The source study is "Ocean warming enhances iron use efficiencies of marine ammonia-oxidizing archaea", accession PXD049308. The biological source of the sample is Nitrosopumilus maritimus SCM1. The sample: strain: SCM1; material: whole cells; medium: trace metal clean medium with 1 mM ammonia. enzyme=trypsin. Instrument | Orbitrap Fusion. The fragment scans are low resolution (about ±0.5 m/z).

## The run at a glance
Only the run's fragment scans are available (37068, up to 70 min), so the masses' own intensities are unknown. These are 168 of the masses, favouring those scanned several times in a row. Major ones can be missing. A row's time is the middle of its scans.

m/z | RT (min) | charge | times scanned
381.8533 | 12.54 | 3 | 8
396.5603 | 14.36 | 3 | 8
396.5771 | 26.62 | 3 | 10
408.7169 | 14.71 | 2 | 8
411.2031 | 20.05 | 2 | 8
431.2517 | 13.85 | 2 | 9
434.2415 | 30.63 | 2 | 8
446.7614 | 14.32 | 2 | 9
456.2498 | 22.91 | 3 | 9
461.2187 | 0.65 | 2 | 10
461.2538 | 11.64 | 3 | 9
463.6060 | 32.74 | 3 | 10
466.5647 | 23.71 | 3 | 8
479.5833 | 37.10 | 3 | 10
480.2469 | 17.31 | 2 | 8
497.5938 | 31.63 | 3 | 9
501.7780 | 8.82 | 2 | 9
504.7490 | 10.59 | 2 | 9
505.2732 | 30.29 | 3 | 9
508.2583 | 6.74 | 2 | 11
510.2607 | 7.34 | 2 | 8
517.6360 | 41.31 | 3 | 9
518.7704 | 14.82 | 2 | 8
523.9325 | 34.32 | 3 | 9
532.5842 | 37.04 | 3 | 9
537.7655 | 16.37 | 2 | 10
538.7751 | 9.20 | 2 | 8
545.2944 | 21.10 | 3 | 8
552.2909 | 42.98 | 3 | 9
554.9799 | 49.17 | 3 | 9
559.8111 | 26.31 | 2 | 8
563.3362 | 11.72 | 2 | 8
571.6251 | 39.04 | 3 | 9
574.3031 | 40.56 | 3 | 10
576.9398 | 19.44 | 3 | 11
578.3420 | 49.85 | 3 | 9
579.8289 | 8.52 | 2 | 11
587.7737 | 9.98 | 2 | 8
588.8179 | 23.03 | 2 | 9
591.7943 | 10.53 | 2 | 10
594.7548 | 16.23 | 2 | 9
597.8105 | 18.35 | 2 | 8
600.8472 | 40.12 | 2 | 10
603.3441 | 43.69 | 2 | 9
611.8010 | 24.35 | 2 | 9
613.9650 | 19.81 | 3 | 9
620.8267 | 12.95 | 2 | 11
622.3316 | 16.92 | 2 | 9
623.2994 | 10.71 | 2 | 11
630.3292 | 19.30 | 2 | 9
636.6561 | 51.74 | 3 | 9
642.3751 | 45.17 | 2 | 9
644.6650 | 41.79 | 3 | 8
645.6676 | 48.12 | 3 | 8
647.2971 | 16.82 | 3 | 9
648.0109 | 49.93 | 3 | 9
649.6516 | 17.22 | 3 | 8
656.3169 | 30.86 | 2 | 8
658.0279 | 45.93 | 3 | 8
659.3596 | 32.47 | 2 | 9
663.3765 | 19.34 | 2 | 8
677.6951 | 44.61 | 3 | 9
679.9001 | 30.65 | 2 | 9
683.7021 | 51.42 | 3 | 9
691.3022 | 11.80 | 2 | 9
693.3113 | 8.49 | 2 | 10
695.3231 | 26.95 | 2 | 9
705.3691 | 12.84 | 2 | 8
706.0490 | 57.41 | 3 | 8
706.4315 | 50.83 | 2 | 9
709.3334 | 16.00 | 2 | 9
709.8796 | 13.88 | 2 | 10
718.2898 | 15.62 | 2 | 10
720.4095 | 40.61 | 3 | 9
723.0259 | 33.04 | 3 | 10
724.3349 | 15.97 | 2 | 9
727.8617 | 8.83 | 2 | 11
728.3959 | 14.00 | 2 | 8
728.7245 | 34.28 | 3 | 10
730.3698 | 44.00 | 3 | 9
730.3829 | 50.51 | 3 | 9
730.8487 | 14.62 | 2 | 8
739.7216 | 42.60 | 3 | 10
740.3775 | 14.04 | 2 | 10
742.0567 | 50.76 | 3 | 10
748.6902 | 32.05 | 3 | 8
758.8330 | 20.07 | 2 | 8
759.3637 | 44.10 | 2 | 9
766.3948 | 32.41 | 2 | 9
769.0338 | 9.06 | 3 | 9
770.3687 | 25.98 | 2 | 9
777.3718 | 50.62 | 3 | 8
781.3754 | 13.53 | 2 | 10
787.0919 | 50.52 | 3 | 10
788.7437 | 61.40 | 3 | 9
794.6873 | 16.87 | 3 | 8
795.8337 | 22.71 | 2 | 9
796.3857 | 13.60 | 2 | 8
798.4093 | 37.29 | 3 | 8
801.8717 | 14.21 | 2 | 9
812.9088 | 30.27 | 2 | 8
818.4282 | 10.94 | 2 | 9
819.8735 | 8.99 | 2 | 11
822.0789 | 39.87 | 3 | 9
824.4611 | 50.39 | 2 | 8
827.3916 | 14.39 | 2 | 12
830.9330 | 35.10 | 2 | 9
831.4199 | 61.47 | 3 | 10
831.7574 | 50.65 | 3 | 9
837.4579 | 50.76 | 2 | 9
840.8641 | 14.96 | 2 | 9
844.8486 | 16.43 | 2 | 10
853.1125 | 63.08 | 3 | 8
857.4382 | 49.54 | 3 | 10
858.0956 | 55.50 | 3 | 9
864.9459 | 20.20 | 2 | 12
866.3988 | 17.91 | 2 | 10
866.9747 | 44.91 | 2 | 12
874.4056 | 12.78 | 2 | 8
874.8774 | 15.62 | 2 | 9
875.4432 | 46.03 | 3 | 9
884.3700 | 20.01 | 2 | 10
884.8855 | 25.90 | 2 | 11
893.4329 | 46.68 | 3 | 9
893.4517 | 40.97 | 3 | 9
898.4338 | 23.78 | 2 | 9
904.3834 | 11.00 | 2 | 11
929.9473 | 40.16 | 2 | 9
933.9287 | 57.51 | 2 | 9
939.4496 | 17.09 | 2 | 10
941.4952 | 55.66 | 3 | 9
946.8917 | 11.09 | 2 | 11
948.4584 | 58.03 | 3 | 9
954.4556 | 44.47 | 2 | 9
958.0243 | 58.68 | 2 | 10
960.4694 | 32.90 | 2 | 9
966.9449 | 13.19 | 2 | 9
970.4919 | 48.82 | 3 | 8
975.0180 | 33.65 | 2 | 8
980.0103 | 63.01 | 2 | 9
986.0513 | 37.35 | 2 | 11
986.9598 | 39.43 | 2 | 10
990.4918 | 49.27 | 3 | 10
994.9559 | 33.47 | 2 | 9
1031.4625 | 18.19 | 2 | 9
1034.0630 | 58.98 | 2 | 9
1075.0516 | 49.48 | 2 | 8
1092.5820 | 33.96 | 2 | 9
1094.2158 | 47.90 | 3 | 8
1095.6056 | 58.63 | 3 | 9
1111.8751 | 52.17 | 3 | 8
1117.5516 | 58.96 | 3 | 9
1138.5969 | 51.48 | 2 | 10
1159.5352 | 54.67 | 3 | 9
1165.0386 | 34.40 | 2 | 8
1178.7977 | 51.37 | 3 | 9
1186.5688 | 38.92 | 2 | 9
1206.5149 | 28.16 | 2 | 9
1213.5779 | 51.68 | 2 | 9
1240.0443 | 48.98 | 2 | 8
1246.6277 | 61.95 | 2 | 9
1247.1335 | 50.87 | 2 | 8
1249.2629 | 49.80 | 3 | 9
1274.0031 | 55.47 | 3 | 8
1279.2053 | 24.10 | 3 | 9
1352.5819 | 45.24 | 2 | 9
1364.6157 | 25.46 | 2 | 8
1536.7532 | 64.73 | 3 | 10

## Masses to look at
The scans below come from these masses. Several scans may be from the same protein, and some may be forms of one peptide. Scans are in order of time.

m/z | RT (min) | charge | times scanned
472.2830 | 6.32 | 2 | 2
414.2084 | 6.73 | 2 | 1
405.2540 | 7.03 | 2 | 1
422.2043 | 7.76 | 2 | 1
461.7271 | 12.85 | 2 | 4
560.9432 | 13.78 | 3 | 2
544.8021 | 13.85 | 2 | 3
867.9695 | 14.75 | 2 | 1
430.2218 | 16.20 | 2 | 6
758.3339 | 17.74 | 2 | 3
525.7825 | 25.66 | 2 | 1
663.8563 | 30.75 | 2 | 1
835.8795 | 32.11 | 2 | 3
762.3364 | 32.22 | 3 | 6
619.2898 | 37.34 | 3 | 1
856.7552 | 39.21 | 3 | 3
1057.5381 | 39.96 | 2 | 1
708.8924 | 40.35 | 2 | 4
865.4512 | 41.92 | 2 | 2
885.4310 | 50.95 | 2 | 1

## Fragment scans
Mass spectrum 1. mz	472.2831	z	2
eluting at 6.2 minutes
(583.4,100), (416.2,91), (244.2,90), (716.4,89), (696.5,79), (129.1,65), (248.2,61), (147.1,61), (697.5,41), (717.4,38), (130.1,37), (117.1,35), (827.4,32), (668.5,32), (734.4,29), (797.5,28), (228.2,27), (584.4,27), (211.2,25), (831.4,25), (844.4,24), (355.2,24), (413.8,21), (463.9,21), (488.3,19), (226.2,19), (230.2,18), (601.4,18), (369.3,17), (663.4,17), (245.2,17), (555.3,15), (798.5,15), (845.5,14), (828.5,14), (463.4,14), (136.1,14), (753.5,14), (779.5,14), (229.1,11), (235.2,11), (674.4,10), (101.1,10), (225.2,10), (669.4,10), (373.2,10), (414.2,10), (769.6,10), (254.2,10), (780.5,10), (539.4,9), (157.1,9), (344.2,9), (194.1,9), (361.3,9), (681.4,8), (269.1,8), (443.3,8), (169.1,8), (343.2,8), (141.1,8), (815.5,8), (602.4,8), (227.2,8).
Proposed peptide: RPDTIITK, 99%
Source protein: Large ribosomal subunit protein uL13 (rpl13, A9A5C3)
Fragment annotation: 147.1: y1; 248.2: y2; 361.3: y3; 254.2: b2; 369.3: b3; 583.4: b5; 696.5: b6; 797.5: b7; 230.2: y2-H2O; 779.5: b7-H2O; 129.1: a1; 226.2: a2; 463.4: parent-H2O++; 584.4: b5 isotope; 697.5: b6 isotope; 798.5: b7 isotope

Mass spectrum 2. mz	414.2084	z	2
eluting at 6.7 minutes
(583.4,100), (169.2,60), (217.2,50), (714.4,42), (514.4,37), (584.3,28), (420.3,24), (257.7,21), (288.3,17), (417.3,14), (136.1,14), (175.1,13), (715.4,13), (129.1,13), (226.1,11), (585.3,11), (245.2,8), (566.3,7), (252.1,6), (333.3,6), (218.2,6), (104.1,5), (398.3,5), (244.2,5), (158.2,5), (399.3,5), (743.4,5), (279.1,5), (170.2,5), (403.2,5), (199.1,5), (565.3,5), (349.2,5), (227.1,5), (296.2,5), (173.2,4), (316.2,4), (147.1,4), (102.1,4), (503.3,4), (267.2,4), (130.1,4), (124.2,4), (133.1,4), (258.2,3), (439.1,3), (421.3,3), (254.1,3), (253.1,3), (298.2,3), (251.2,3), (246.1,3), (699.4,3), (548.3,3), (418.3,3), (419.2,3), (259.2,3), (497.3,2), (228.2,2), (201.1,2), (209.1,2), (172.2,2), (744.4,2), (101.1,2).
Proposed peptide: IMYSGTR, 99%
Source protein: Large ribosomal subunit protein uL13 (rpl13, A9A5C3)
Fragment annotation: 175.1: y1; 333.3: y3; 420.3: y4; 583.4: y5; 714.4: y6; 245.2: b2; 158.2: y1-NH3; 258.2: y2-H2O; 316.2: y3-NH3; 403.2: y4-NH3; 565.3: y5-H2O; 566.3: y5-NH3; 217.2: a2; 104.1: M immonium; 136.1: Y immonium; 421.3: y4 isotope; 584.3: y5 isotope; 715.4: y6 isotope

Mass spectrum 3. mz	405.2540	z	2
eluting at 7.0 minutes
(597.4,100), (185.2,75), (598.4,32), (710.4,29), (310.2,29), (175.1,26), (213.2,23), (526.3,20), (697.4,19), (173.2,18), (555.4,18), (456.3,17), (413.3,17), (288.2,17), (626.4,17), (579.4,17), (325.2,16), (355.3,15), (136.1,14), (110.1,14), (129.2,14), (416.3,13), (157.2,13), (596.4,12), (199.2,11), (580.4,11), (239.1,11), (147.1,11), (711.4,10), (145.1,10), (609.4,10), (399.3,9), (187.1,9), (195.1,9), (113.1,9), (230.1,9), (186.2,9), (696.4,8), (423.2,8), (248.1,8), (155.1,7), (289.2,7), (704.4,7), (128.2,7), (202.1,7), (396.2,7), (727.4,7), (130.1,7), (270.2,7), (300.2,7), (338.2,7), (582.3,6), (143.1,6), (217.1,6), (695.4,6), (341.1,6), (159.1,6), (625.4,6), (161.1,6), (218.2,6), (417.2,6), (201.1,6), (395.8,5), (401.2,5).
Proposed peptide: VIKNAHK, 90%; alternatively VIALTHR, 5%
Source protein: 5-amino-6-(D-ribitylamino)uracil--L-tyrosine 4-hydroxyphenyl transferase (Nmar_0592, A9A359)
Fragment annotation under the best match: 147.1: y1; 355.3: y3; 597.4: y5; 710.4: y6; 213.2: b2; 341.1: b3; 526.3: b5; 129.2: y1-H2O; 338.2: y3-NH3; 195.1: b2-H2O; 185.2: a2; 396.2: parent-H2O++; 110.1: H immonium; 598.4: y5 isotope; 711.4: y6 isotope

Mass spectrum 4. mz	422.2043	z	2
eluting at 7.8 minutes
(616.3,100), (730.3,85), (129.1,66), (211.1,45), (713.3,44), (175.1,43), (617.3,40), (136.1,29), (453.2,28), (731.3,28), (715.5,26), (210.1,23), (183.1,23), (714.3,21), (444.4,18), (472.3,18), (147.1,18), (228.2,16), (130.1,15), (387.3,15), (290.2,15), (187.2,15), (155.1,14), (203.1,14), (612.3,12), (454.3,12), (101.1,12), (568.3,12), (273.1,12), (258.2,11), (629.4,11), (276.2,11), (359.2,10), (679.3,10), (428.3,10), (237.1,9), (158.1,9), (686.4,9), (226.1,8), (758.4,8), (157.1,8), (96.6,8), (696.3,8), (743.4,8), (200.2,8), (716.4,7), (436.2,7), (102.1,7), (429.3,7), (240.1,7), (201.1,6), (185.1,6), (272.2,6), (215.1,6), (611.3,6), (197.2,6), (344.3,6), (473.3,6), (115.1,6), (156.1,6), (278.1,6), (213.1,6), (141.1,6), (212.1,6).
Proposed peptide: IM(ox)YSGTR, 70%
Source protein: Large ribosomal subunit protein uL13 (rpl13, A9A5C3), if the peptide is right
Fragment annotation: 175.1: y1; 276.2: y2; 211.1: y4++; 730.3: y6; 568.3: b5; 157.1: y1-H2O; 158.1: y1-NH3; 258.2: y2-H2O; 713.3: y6-NH3; 136.1: Y immonium; 714.3: y6-NH3 isotope; 731.3: y6 isotope

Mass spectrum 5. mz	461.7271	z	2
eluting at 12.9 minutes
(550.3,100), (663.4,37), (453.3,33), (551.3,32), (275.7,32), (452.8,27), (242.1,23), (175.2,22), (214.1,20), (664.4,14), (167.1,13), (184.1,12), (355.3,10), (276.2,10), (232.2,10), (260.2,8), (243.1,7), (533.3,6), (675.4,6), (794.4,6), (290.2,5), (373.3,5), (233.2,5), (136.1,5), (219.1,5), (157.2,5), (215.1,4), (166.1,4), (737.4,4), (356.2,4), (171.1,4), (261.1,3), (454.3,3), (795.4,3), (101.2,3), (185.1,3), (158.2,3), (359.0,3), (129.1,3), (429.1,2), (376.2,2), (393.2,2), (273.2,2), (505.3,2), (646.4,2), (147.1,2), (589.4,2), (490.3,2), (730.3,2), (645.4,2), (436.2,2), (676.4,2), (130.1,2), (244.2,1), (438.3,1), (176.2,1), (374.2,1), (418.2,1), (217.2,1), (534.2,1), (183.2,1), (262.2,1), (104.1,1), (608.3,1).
Proposed peptide: QMLPYDR, 99%
Source protein: Large ribosomal subunit protein uL13 (rpl13, A9A5C3)
Fragment annotation: 175.2: y1; 290.2: y2; 550.3: y4; 275.7: y4++; 663.4: y5; 794.4: y6; 260.2: b2; 373.3: b3; 157.2: y1-H2O; 273.2: y2-NH3; 533.3: y4-NH3; 242.1: b2-H2O; 355.3: b3-H2O; 101.2: a1; 232.2: a2; 452.8: parent-H2O++; 136.1: Y immonium; 374.2: b3 isotope; 534.2: y4-NH3 isotope; 551.3: y4 isotope; 664.4: y5 isotope; 795.4: y6 isotope

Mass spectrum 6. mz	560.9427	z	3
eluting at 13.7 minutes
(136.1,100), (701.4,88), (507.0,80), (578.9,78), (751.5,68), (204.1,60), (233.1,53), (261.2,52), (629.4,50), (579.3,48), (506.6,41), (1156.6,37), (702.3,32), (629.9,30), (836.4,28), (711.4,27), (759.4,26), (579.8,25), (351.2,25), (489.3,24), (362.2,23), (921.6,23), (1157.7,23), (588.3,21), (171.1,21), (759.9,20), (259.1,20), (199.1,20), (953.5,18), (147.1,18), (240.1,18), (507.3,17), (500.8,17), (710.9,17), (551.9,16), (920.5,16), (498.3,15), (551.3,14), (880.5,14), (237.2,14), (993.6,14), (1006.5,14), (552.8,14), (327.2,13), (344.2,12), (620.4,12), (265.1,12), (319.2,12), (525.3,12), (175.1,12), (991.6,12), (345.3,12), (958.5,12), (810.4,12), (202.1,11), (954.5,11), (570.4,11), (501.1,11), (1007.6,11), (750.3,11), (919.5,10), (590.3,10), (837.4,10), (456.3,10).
Proposed peptide: YPYTPTEKPDGLDGK, 99%
Source protein: TPR repeat-containing protein (Nmar_0986, A9A3F0)
Fragment annotation: 147.1: y1; 204.1: y2; 319.2: y3; 489.3: y5; 701.4: y7; 351.2: y7++; 958.5: y9; 1156.6: y11; 578.9: y11++; 629.4: y12++; 710.9: y13++; 507.0: y14+++; 261.2: b2; 525.3: b4; 233.1: a2; 136.1: Y immonium; 702.3: y7 isotope; 1157.7: y11 isotope

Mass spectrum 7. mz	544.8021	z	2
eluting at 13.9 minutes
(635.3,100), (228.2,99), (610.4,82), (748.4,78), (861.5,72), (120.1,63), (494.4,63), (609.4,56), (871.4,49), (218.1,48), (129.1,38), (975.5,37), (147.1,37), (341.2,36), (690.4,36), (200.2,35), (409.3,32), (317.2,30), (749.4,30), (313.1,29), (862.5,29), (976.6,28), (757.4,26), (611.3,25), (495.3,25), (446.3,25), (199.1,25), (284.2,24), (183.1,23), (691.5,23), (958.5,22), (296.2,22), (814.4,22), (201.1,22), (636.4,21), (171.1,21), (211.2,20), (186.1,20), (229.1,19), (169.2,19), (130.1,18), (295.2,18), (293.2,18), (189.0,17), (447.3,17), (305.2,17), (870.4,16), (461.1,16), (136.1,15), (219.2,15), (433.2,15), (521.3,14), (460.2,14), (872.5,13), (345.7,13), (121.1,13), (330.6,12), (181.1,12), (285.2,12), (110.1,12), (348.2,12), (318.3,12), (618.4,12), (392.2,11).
Proposed peptide: INLINSESAK, 99%
Source protein: PfkB domain protein (Nmar_0922, A9A2A7)
Fragment annotation: 147.1: y1; 218.1: y2; 305.2: y3; 521.3: y5; 635.3: y6; 748.4: y7; 861.5: y8; 975.5: y9; 228.2: b2; 341.2: b3; 871.4: b8; 129.1: y1-H2O; 958.5: y9-NH3; 211.2: b2-NH3; 200.2: a2; 636.4: y6 isotope; 749.4: y7 isotope; 862.5: y8 isotope; 872.5: b8 isotope; 976.6: y9 isotope

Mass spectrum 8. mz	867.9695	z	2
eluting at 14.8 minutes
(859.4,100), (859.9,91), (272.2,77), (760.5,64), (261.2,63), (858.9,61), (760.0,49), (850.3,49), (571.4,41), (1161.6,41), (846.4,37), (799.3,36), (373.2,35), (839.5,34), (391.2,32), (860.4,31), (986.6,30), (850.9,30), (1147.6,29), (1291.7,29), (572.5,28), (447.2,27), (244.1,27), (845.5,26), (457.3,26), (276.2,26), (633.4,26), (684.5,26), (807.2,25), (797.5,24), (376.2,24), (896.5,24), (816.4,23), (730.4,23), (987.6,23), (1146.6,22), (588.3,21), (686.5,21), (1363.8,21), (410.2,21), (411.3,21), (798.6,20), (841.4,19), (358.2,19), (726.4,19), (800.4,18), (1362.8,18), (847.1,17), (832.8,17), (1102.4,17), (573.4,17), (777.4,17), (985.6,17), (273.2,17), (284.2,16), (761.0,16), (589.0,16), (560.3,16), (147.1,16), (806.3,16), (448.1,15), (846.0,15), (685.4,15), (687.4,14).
Proposed peptide: unassigned

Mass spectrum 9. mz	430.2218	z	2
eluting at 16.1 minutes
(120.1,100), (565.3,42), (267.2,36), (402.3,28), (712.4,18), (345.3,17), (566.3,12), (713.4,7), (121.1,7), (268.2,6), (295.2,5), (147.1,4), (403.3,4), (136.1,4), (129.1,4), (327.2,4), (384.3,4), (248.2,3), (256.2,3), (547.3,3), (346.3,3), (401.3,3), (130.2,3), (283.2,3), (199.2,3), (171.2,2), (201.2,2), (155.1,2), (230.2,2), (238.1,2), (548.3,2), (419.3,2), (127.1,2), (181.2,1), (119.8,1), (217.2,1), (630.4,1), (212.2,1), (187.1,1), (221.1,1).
Proposed peptide: FFYGPTK, 99%
Source protein: Uncharacterized protein (Nmar_0334, A9A446)
Fragment annotation: 147.1: y1; 248.2: y2; 345.3: y3; 402.3: y4; 565.3: y5; 283.2: y5++; 712.4: y6; 295.2: b2; 713.4: b6; 129.1: y1-H2O; 327.2: y3-H2O; 384.3: y4-H2O; 547.3: y5-H2O; 267.2: a2; 136.1: Y immonium; 403.3: y4 isotope; 566.3: y5 isotope

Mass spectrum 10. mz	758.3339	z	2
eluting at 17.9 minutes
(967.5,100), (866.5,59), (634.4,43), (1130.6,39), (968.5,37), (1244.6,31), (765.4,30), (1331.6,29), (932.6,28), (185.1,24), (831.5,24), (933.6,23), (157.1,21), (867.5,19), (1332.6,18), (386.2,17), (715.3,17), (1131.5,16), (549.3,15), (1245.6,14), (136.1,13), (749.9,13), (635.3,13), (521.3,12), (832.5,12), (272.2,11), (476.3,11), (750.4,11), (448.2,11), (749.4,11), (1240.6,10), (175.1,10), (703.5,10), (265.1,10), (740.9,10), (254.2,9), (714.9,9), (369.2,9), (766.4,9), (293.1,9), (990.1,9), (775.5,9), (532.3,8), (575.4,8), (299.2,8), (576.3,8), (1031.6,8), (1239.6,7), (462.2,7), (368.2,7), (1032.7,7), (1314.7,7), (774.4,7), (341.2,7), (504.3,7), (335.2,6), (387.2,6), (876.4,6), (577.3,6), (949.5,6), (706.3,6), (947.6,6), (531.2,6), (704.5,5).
Proposed peptide: SPSNYTTMGELC(cam)R, 99%
Source protein: Large ribosomal subunit protein uL13 (rpl13, A9A5C3)
Fragment annotation: 175.1: y1; 335.2: y2; 448.2: y3; 577.3: y4; 634.4: y5; 765.4: y6; 866.5: y7; 967.5: y8; 1130.6: y9; 1244.6: y10; 1331.6: y11; 714.9: y12++; 185.1: b2; 272.2: b3; 386.2: b4; 549.3: b5; 949.5: y8-H2O; 1314.7: y11-NH3; 254.2: b3-H2O; 368.2: b4-H2O; 369.2: b4-NH3; 531.2: b5-H2O; 532.3: b5-NH3; 157.1: a2; 521.3: a5; 749.4: parent-H2O++; 136.1: Y immonium; 387.2: b4 isotope; 635.3: y5 isotope; 766.4: y6 isotope; 867.5: y7 isotope; 968.5: y8 isotope; 1131.5: y9 isotope; 1245.6: y10 isotope; 1332.6: y11 isotope

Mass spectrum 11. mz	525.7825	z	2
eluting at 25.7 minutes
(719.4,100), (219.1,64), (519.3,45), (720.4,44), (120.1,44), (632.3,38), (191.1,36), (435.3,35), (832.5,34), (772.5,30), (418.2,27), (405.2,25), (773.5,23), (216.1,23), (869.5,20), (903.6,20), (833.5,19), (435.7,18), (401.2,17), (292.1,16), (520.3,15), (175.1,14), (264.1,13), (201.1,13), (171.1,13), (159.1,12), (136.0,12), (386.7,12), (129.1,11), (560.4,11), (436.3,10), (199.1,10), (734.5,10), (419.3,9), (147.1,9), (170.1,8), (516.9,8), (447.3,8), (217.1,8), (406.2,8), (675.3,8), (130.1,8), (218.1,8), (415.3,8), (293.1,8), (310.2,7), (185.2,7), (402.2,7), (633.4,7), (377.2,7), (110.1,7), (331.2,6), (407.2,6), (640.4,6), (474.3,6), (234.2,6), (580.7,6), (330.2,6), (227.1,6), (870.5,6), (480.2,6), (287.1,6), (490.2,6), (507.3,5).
Proposed peptide: FAISITGADR, 99%
Source protein: PfkB domain protein (Nmar_0922, A9A2A7)
Fragment annotation: 175.1: y1; 418.2: y4; 519.3: y5; 632.3: y6; 719.4: y7; 832.5: y8; 903.6: y9; 219.1: b2; 419.3: b4; 633.4: b6; 201.1: b2-H2O; 191.1: a2; 401.2: b4-H2O or y4-NH3; 516.9: parent-H2O++; 520.3: y5 isotope; 720.4: y7 isotope; 833.5: y8 isotope

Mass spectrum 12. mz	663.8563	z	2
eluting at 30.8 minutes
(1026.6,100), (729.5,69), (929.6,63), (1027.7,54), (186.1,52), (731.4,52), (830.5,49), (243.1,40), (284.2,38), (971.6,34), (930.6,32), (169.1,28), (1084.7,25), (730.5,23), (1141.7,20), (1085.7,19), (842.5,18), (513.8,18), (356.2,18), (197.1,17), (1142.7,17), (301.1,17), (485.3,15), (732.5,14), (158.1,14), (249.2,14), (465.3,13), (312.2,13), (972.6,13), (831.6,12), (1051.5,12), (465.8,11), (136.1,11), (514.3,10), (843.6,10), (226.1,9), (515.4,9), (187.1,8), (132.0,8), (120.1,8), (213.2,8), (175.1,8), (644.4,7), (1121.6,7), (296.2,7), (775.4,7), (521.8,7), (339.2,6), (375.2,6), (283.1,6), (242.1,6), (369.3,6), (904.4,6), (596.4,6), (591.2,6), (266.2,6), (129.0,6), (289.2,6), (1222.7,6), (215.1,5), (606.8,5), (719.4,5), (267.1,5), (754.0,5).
Proposed peptide: NADPVVSEILNR, 99%
Source protein: 5-amino-6-(D-ribitylamino)uracil--L-tyrosine 4-hydroxyphenyl transferase (Nmar_0592, A9A359)
Fragment annotation: 175.1: y1; 289.2: y2; 515.4: y4; 644.4: y5; 731.4: y6; 830.5: y7; 929.6: y8; 465.3: y8++; 1026.6: y9; 513.8: y9++; 1141.7: y10; 606.8: y11++; 186.1: b2; 301.1: b3; 596.4: b6; 169.1: b2-NH3; 283.1: b3-H2O; 284.2: b3-NH3; 158.1: a2 or y1-NH3; 732.5: y6 isotope; 831.6: y7 isotope; 930.6: y8 isotope; 1027.7: y9 isotope; 1142.7: y10 isotope

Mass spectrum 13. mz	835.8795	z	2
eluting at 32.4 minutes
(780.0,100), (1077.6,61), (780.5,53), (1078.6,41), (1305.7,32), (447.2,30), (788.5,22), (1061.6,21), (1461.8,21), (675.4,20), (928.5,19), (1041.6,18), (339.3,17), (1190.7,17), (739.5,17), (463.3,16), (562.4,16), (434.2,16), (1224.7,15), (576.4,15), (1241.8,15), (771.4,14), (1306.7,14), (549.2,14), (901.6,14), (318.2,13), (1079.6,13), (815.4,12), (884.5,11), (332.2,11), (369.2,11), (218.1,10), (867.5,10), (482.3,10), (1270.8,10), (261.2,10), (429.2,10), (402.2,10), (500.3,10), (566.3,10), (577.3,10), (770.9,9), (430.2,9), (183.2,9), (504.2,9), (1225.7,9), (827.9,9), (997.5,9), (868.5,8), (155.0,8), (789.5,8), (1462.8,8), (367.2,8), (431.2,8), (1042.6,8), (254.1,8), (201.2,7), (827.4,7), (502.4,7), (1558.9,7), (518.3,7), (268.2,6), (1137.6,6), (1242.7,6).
Proposed peptide: C(cam)GNDFPIQYLSDNK, 99%
Source protein: PfkB domain protein (Nmar_0922, A9A2A7)
Fragment annotation: 261.2: y2; 463.3: y4; 576.4: y5; 739.5: y6; 867.5: y7; 434.2: y7++; 1077.6: y9; 1224.7: y10; 218.1: b2; 332.2: b3; 447.2: b4; 201.2: b2-NH3; 429.2: b4-H2O; 1190.7: b10-H2O; 566.3: a5; 1078.6: y9 isotope; 1225.7: y10 isotope

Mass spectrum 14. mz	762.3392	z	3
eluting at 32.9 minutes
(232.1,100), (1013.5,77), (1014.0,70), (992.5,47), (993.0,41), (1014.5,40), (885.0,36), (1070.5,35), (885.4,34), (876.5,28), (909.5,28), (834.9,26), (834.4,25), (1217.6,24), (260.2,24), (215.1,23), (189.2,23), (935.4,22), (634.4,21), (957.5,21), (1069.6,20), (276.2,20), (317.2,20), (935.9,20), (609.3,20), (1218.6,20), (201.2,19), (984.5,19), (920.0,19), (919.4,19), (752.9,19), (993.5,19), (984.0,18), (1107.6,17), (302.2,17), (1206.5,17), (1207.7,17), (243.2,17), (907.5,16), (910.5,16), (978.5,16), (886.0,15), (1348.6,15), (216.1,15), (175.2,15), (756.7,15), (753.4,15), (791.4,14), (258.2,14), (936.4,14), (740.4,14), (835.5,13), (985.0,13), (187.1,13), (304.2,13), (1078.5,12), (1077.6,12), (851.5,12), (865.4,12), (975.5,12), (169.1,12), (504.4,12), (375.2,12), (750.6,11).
Proposed peptide: MGINTTSTMMFGHLESQEDR, 99%
Source protein: 5-amino-6-(D-ribitylamino)uracil--L-tyrosine 4-hydroxyphenyl transferase (Nmar_0592, A9A359)
Fragment annotation: 175.2: y1; 634.4: y5; 876.5: y7; 1013.5: y8; 1070.5: y9; 1217.6: y10; 609.3: y10++; 1348.6: y11; 740.4: y12++; 834.4: y14++; 885.0: y15++; 935.4: y16++; 992.5: y17++; 1077.6: y19++; 189.2: b2; 302.2: b3; 919.4: b9-H2O; 752.9: b14-H2O++; 909.5: a9; 756.7: parent-H2O+++; 1218.6: y10 isotope

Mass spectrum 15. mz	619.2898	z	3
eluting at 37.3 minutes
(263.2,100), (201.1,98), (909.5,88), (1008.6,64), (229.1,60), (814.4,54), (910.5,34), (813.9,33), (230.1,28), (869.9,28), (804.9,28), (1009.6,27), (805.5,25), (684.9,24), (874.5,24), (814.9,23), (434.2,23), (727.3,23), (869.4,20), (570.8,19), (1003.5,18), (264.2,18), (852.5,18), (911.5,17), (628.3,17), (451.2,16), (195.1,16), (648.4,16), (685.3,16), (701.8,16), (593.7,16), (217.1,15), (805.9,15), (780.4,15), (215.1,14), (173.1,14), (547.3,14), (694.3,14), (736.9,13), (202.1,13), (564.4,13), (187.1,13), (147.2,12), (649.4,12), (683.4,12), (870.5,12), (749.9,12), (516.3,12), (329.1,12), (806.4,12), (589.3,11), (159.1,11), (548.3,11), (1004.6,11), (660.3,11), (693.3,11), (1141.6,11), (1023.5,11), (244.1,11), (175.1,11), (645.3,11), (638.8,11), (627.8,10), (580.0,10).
Proposed peptide: TQEELDHEFYLFER, 99%
Source protein: TPR repeat-containing protein (Nmar_0986, A9A3F0)
Fragment annotation: 175.1: y1; 451.2: y3; 564.4: y4; 727.3: y5; 874.5: y6; 1003.5: y7; 570.8: y8++; 628.3: y9++; 684.9: y10++; 813.9: y12++; 434.2: y3-NH3; 547.3: y4-NH3; 1004.6: y7 isotope

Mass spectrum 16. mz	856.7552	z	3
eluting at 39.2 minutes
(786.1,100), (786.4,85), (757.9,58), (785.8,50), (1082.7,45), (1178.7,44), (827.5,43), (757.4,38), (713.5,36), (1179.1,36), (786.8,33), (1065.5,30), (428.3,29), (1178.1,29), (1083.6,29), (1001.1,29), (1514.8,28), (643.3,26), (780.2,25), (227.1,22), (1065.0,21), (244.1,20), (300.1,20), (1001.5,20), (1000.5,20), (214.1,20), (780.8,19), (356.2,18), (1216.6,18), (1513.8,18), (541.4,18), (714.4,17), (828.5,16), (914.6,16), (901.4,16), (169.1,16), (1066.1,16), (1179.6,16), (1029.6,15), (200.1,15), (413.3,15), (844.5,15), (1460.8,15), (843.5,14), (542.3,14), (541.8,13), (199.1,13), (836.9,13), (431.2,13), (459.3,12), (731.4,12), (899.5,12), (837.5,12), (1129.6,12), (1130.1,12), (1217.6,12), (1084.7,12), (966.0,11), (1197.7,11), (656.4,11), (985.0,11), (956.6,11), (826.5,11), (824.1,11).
Proposed peptide: VNPEEAQQLVTGTHDEMMVALQK, 90%
Source protein: PfkB domain protein (Nmar_0922, A9A2A7)
Fragment annotation: 459.3: y4; 1460.8: y13; 780.8: y14++; 836.9: y15++; 901.4: y16++; 1000.5: y18++; 1065.5: y19++; 1129.6: y20++; 1178.1: y21++; 786.1: y21+++; 824.1: y22+++; 214.1: b2; 541.4: y5-NH3 or a5

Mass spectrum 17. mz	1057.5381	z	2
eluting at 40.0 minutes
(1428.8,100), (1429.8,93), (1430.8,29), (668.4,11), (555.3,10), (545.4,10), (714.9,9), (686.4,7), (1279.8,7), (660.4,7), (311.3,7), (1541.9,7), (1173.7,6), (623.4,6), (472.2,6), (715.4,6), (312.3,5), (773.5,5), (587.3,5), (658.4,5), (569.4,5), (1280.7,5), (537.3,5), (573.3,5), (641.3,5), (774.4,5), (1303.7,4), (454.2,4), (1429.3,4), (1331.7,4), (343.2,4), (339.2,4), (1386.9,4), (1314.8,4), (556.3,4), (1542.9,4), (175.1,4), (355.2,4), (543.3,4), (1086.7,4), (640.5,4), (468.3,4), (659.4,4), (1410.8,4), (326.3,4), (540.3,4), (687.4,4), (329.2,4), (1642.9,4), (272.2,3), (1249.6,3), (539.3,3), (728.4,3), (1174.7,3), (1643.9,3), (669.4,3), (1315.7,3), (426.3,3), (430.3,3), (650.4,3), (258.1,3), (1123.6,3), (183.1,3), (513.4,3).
Proposed peptide: EAGVDTLPGTSAEILDQELR, 99%
Source protein: 5-amino-6-(D-ribitylamino)uracil--L-tyrosine 4-hydroxyphenyl transferase (Nmar_0592, A9A359)
Fragment annotation: 175.1: y1; 545.4: y4; 660.4: y5; 773.5: y6; 1086.7: y9; 1173.7: y10; 587.3: y10++; 1331.7: y12; 1428.8: y13; 714.9: y13++; 1541.9: y14; 1642.9: y15; 258.1: b3; 472.2: b5; 573.3: b6; 686.4: b7; 1410.8: y13-H2O; 183.1: b2-H2O; 339.2: b4-H2O; 454.2: b5-H2O; 555.3: b6-H2O; 668.4: b7-H2O; 329.2: a4; 658.4: a7; 556.3: b6-H2O isotope; 669.4: b7-H2O isotope; 687.4: b7 isotope; 1174.7: y10 isotope; 1542.9: y14 isotope; 1643.9: y15 isotope

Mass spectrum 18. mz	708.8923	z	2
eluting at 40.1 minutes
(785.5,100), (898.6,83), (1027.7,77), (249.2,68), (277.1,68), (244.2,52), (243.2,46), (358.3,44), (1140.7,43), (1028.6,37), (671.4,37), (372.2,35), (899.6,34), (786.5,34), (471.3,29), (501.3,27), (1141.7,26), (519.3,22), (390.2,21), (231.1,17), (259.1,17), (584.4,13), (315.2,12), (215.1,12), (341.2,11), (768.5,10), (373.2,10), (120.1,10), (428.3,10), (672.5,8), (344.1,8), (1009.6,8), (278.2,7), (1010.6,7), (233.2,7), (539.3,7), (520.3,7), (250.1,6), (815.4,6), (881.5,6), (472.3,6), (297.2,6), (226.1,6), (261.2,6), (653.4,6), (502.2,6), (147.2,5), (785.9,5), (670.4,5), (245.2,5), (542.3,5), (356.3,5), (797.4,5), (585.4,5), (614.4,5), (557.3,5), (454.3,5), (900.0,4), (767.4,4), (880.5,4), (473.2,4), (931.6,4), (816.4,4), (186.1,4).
Proposed peptide: EFLEINSIINPK, 99%
Source protein: Large ribosomal subunit protein uL13 (rpl13, A9A5C3)
Fragment annotation: 147.2: y1; 244.2: y2; 358.3: y3; 471.3: y4; 584.4: y5; 671.4: y6; 785.5: y7; 898.6: y8; 1027.7: y9; 1140.7: y10; 277.1: b2; 390.2: b3; 519.3: b4; 226.1: y2-H2O; 341.2: y3-NH3; 454.3: y4-NH3; 653.4: y6-H2O; 767.4: y7-H2O; 768.5: y7-NH3; 880.5: y8-H2O; 881.5: y8-NH3; 1009.6: y9-H2O; 259.1: b2-H2O; 372.2: b3-H2O; 501.3: b4-H2O; 614.4: b5-H2O; 815.4: b7-H2O; 249.2: a2; 120.1: F immonium; 373.2: b3-H2O isotope; 472.3: y4 isotope; 520.3: b4 isotope; 585.4: y5 isotope; 672.5: y6 isotope; 899.6: y8 isotope; 1028.6: y9 isotope; 1141.7: y10 isotope

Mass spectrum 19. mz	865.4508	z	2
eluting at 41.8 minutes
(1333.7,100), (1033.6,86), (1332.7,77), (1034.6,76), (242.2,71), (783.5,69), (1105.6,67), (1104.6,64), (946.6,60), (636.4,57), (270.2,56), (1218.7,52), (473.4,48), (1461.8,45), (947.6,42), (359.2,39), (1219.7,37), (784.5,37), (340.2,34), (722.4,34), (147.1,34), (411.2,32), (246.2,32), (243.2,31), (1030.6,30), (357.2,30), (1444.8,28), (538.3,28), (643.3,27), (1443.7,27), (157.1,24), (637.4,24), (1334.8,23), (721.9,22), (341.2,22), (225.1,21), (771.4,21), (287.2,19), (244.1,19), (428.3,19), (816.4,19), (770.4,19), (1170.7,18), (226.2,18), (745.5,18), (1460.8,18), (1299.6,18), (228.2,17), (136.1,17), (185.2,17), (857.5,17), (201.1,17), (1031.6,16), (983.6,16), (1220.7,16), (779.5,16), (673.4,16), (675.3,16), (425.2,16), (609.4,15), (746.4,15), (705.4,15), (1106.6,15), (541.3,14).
Proposed peptide: GVIQNNASYFYNLVK, 99%
Source protein: PfkB domain protein (Nmar_0922, A9A2A7)
Fragment annotation: 147.1: y1; 246.2: y2; 359.2: y3; 473.4: y4; 636.4: y5; 783.5: y6; 946.6: y7; 1033.6: y8; 1104.6: y9; 1218.7: y10; 1332.7: y11; 1460.8: y12; 157.1: b2; 270.2: b3; 228.2: y2-H2O; 1443.7: y12-NH3; 721.9: y12-H2O++; 609.4: b6-NH3; 242.2: a3; 136.1: Y immonium; 637.4: y5 isotope; 1219.7: y10 isotope; 1444.8: y12-NH3 isotope

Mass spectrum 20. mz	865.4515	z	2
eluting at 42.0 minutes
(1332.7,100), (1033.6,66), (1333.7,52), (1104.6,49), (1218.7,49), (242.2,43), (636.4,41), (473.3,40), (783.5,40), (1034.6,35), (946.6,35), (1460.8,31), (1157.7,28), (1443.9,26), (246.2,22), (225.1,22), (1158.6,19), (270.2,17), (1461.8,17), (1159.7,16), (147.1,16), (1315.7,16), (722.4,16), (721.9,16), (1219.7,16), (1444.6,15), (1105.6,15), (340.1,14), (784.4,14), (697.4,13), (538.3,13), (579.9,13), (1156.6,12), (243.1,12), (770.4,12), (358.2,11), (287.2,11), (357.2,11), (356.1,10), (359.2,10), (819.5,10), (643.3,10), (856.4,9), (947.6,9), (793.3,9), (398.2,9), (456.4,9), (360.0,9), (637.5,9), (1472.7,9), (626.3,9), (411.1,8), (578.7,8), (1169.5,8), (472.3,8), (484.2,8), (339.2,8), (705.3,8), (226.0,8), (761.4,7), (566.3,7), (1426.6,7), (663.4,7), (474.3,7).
Same precursor as scan 19 and at about the same time. Recurring here: scan 19's y5, y6, y7, y8, y9, y10, y11 and y12.
Proposed peptide: GVIQNNASYFYNLVK, 99%
Source protein: PfkB domain protein (Nmar_0922, A9A2A7)
Fragment annotation: 147.1: y1; 246.2: y2; 473.3: y4; 636.4: y5; 783.5: y6; 946.6: y7; 1033.6: y8; 1104.6: y9; 1218.7: y10; 1332.7: y11; 1460.8: y12; 270.2: b3; 398.2: b4; 626.3: b6; 697.4: b7; 784.4: b8; 456.4: y4-NH3; 1315.7: y11-NH3; 721.9: y12-H2O++; 242.2: a3; 484.2: a5; 856.4: parent-H2O++; 474.3: y4 isotope; 637.5: y5 isotope; 1034.6: y8 isotope; 1105.6: y9 isotope; 1219.7: y10 isotope; 1333.7: y11 isotope; 1461.8: y12 isotope

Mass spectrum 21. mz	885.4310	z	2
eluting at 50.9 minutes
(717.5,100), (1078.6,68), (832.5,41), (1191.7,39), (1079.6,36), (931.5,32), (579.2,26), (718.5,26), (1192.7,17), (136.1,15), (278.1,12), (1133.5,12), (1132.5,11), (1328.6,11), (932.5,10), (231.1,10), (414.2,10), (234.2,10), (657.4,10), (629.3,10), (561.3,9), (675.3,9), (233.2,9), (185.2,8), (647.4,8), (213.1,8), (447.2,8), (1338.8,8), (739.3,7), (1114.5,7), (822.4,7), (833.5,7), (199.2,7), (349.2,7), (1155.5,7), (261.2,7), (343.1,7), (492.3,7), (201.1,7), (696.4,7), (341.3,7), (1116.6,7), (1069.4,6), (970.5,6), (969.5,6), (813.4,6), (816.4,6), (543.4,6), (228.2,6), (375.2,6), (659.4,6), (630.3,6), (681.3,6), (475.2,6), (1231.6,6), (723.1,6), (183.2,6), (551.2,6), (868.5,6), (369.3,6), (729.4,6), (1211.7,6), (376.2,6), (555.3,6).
Proposed peptide: DDSNFLFVDPQGFLR, 99%
Source protein: PfkB domain protein (Nmar_0922, A9A2A7)
Fragment annotation: 492.3: y4; 717.5: y6; 832.5: y7; 931.5: y8; 1078.6: y9; 1191.7: y10; 1338.8: y11; 231.1: b2; 579.2: b5; 475.2: y4-NH3; 213.1: b2-H2O; 414.2: b4-H2O; 561.3: b5-H2O; 675.3: b6-NH3; 822.4: b7-NH3; 1132.5: b10-H2O; 1133.5: b10-NH3; 551.2: a5; 718.5: y6 isotope; 833.5: y7 isotope; 932.5: y8 isotope; 1079.6: y9 isotope; 1192.7: y10 isotope

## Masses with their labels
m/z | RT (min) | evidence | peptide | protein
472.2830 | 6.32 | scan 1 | RPDTIITK | rpl13
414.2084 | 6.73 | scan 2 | IMYSGTR | rpl13
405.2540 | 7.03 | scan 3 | VIKNAHK | 5-amino-6-(D-ribitylamino)uracil--L-tyrosine 4-hydroxyphenyl transferase (A9A359)
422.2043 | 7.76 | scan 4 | IM(ox)YSGTR (uncertain) | rpl13, if the peptide is right
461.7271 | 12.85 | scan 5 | QMLPYDR | rpl13
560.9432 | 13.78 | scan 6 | YPYTPTEKPDGLDGK | TPR repeat-containing protein (A9A3F0)
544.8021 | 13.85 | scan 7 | INLINSESAK | PfkB domain protein (A9A2A7)
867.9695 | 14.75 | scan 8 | not assigned | -
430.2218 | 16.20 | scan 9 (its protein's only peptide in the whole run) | FFYGPTK | Uncharacterized protein (A9A446) (rests on one peptide)
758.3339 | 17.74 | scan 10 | SPSNYTTMGELC(cam)R | rpl13
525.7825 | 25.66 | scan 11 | FAISITGADR | PfkB domain protein (A9A2A7)
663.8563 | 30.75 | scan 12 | NADPVVSEILNR | 5-amino-6-(D-ribitylamino)uracil--L-tyrosine 4-hydroxyphenyl transferase (A9A359)
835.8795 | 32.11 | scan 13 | C(cam)GNDFPIQYLSDNK | PfkB domain protein (A9A2A7)
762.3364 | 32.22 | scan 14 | MGINTTSTMMFGHLESQEDR | 5-amino-6-(D-ribitylamino)uracil--L-tyrosine 4-hydroxyphenyl transferase (A9A359)
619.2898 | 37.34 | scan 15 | TQEELDHEFYLFER | TPR repeat-containing protein (A9A3F0)
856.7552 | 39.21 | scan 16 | VNPEEAQQLVTGTHDEMMVALQK | PfkB domain protein (A9A2A7)
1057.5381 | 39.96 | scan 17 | EAGVDTLPGTSAEILDQELR | 5-amino-6-(D-ribitylamino)uracil--L-tyrosine 4-hydroxyphenyl transferase (A9A359)
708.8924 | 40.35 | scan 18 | EFLEINSIINPK | rpl13
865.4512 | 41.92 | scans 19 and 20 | GVIQNNASYFYNLVK | PfkB domain protein (A9A2A7)
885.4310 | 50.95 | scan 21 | DDSNFLFVDPQGFLR | PfkB domain protein (A9A2A7)

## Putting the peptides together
- Scans 1, 2, 5, 10 and 18: 5 peptides of Large ribosomal subunit protein uL13 (rpl13, A9A5C3). These scans cover residues 48-54, 63-74, 82-89, 93-99 and 136-148 of its 154 residues. Scan 4 may belong here too.
- Scans 3, 12, 14 and 17: 4 peptides of 5-amino-6-(D-ribitylamino)uracil--L-tyrosine 4-hydroxyphenyl transferase (Nmar_0592, A9A359). These scans cover residues 11-22, 178-197 and 213-239 of its 419 residues.
- Scans 6 and 15: 2 peptides of TPR repeat-containing protein (Nmar_0986, A9A3F0). These scans cover residues 152-166 and 265-278 of its 479 residues.
- Scans 7, 11, 13, 16, 19, 20 and 21: 6 peptides of PfkB domain protein (Nmar_0922, A9A2A7). These scans cover residues 48-71, 76-85, 125-139, 164-186 and 271-285 of its 289 residues.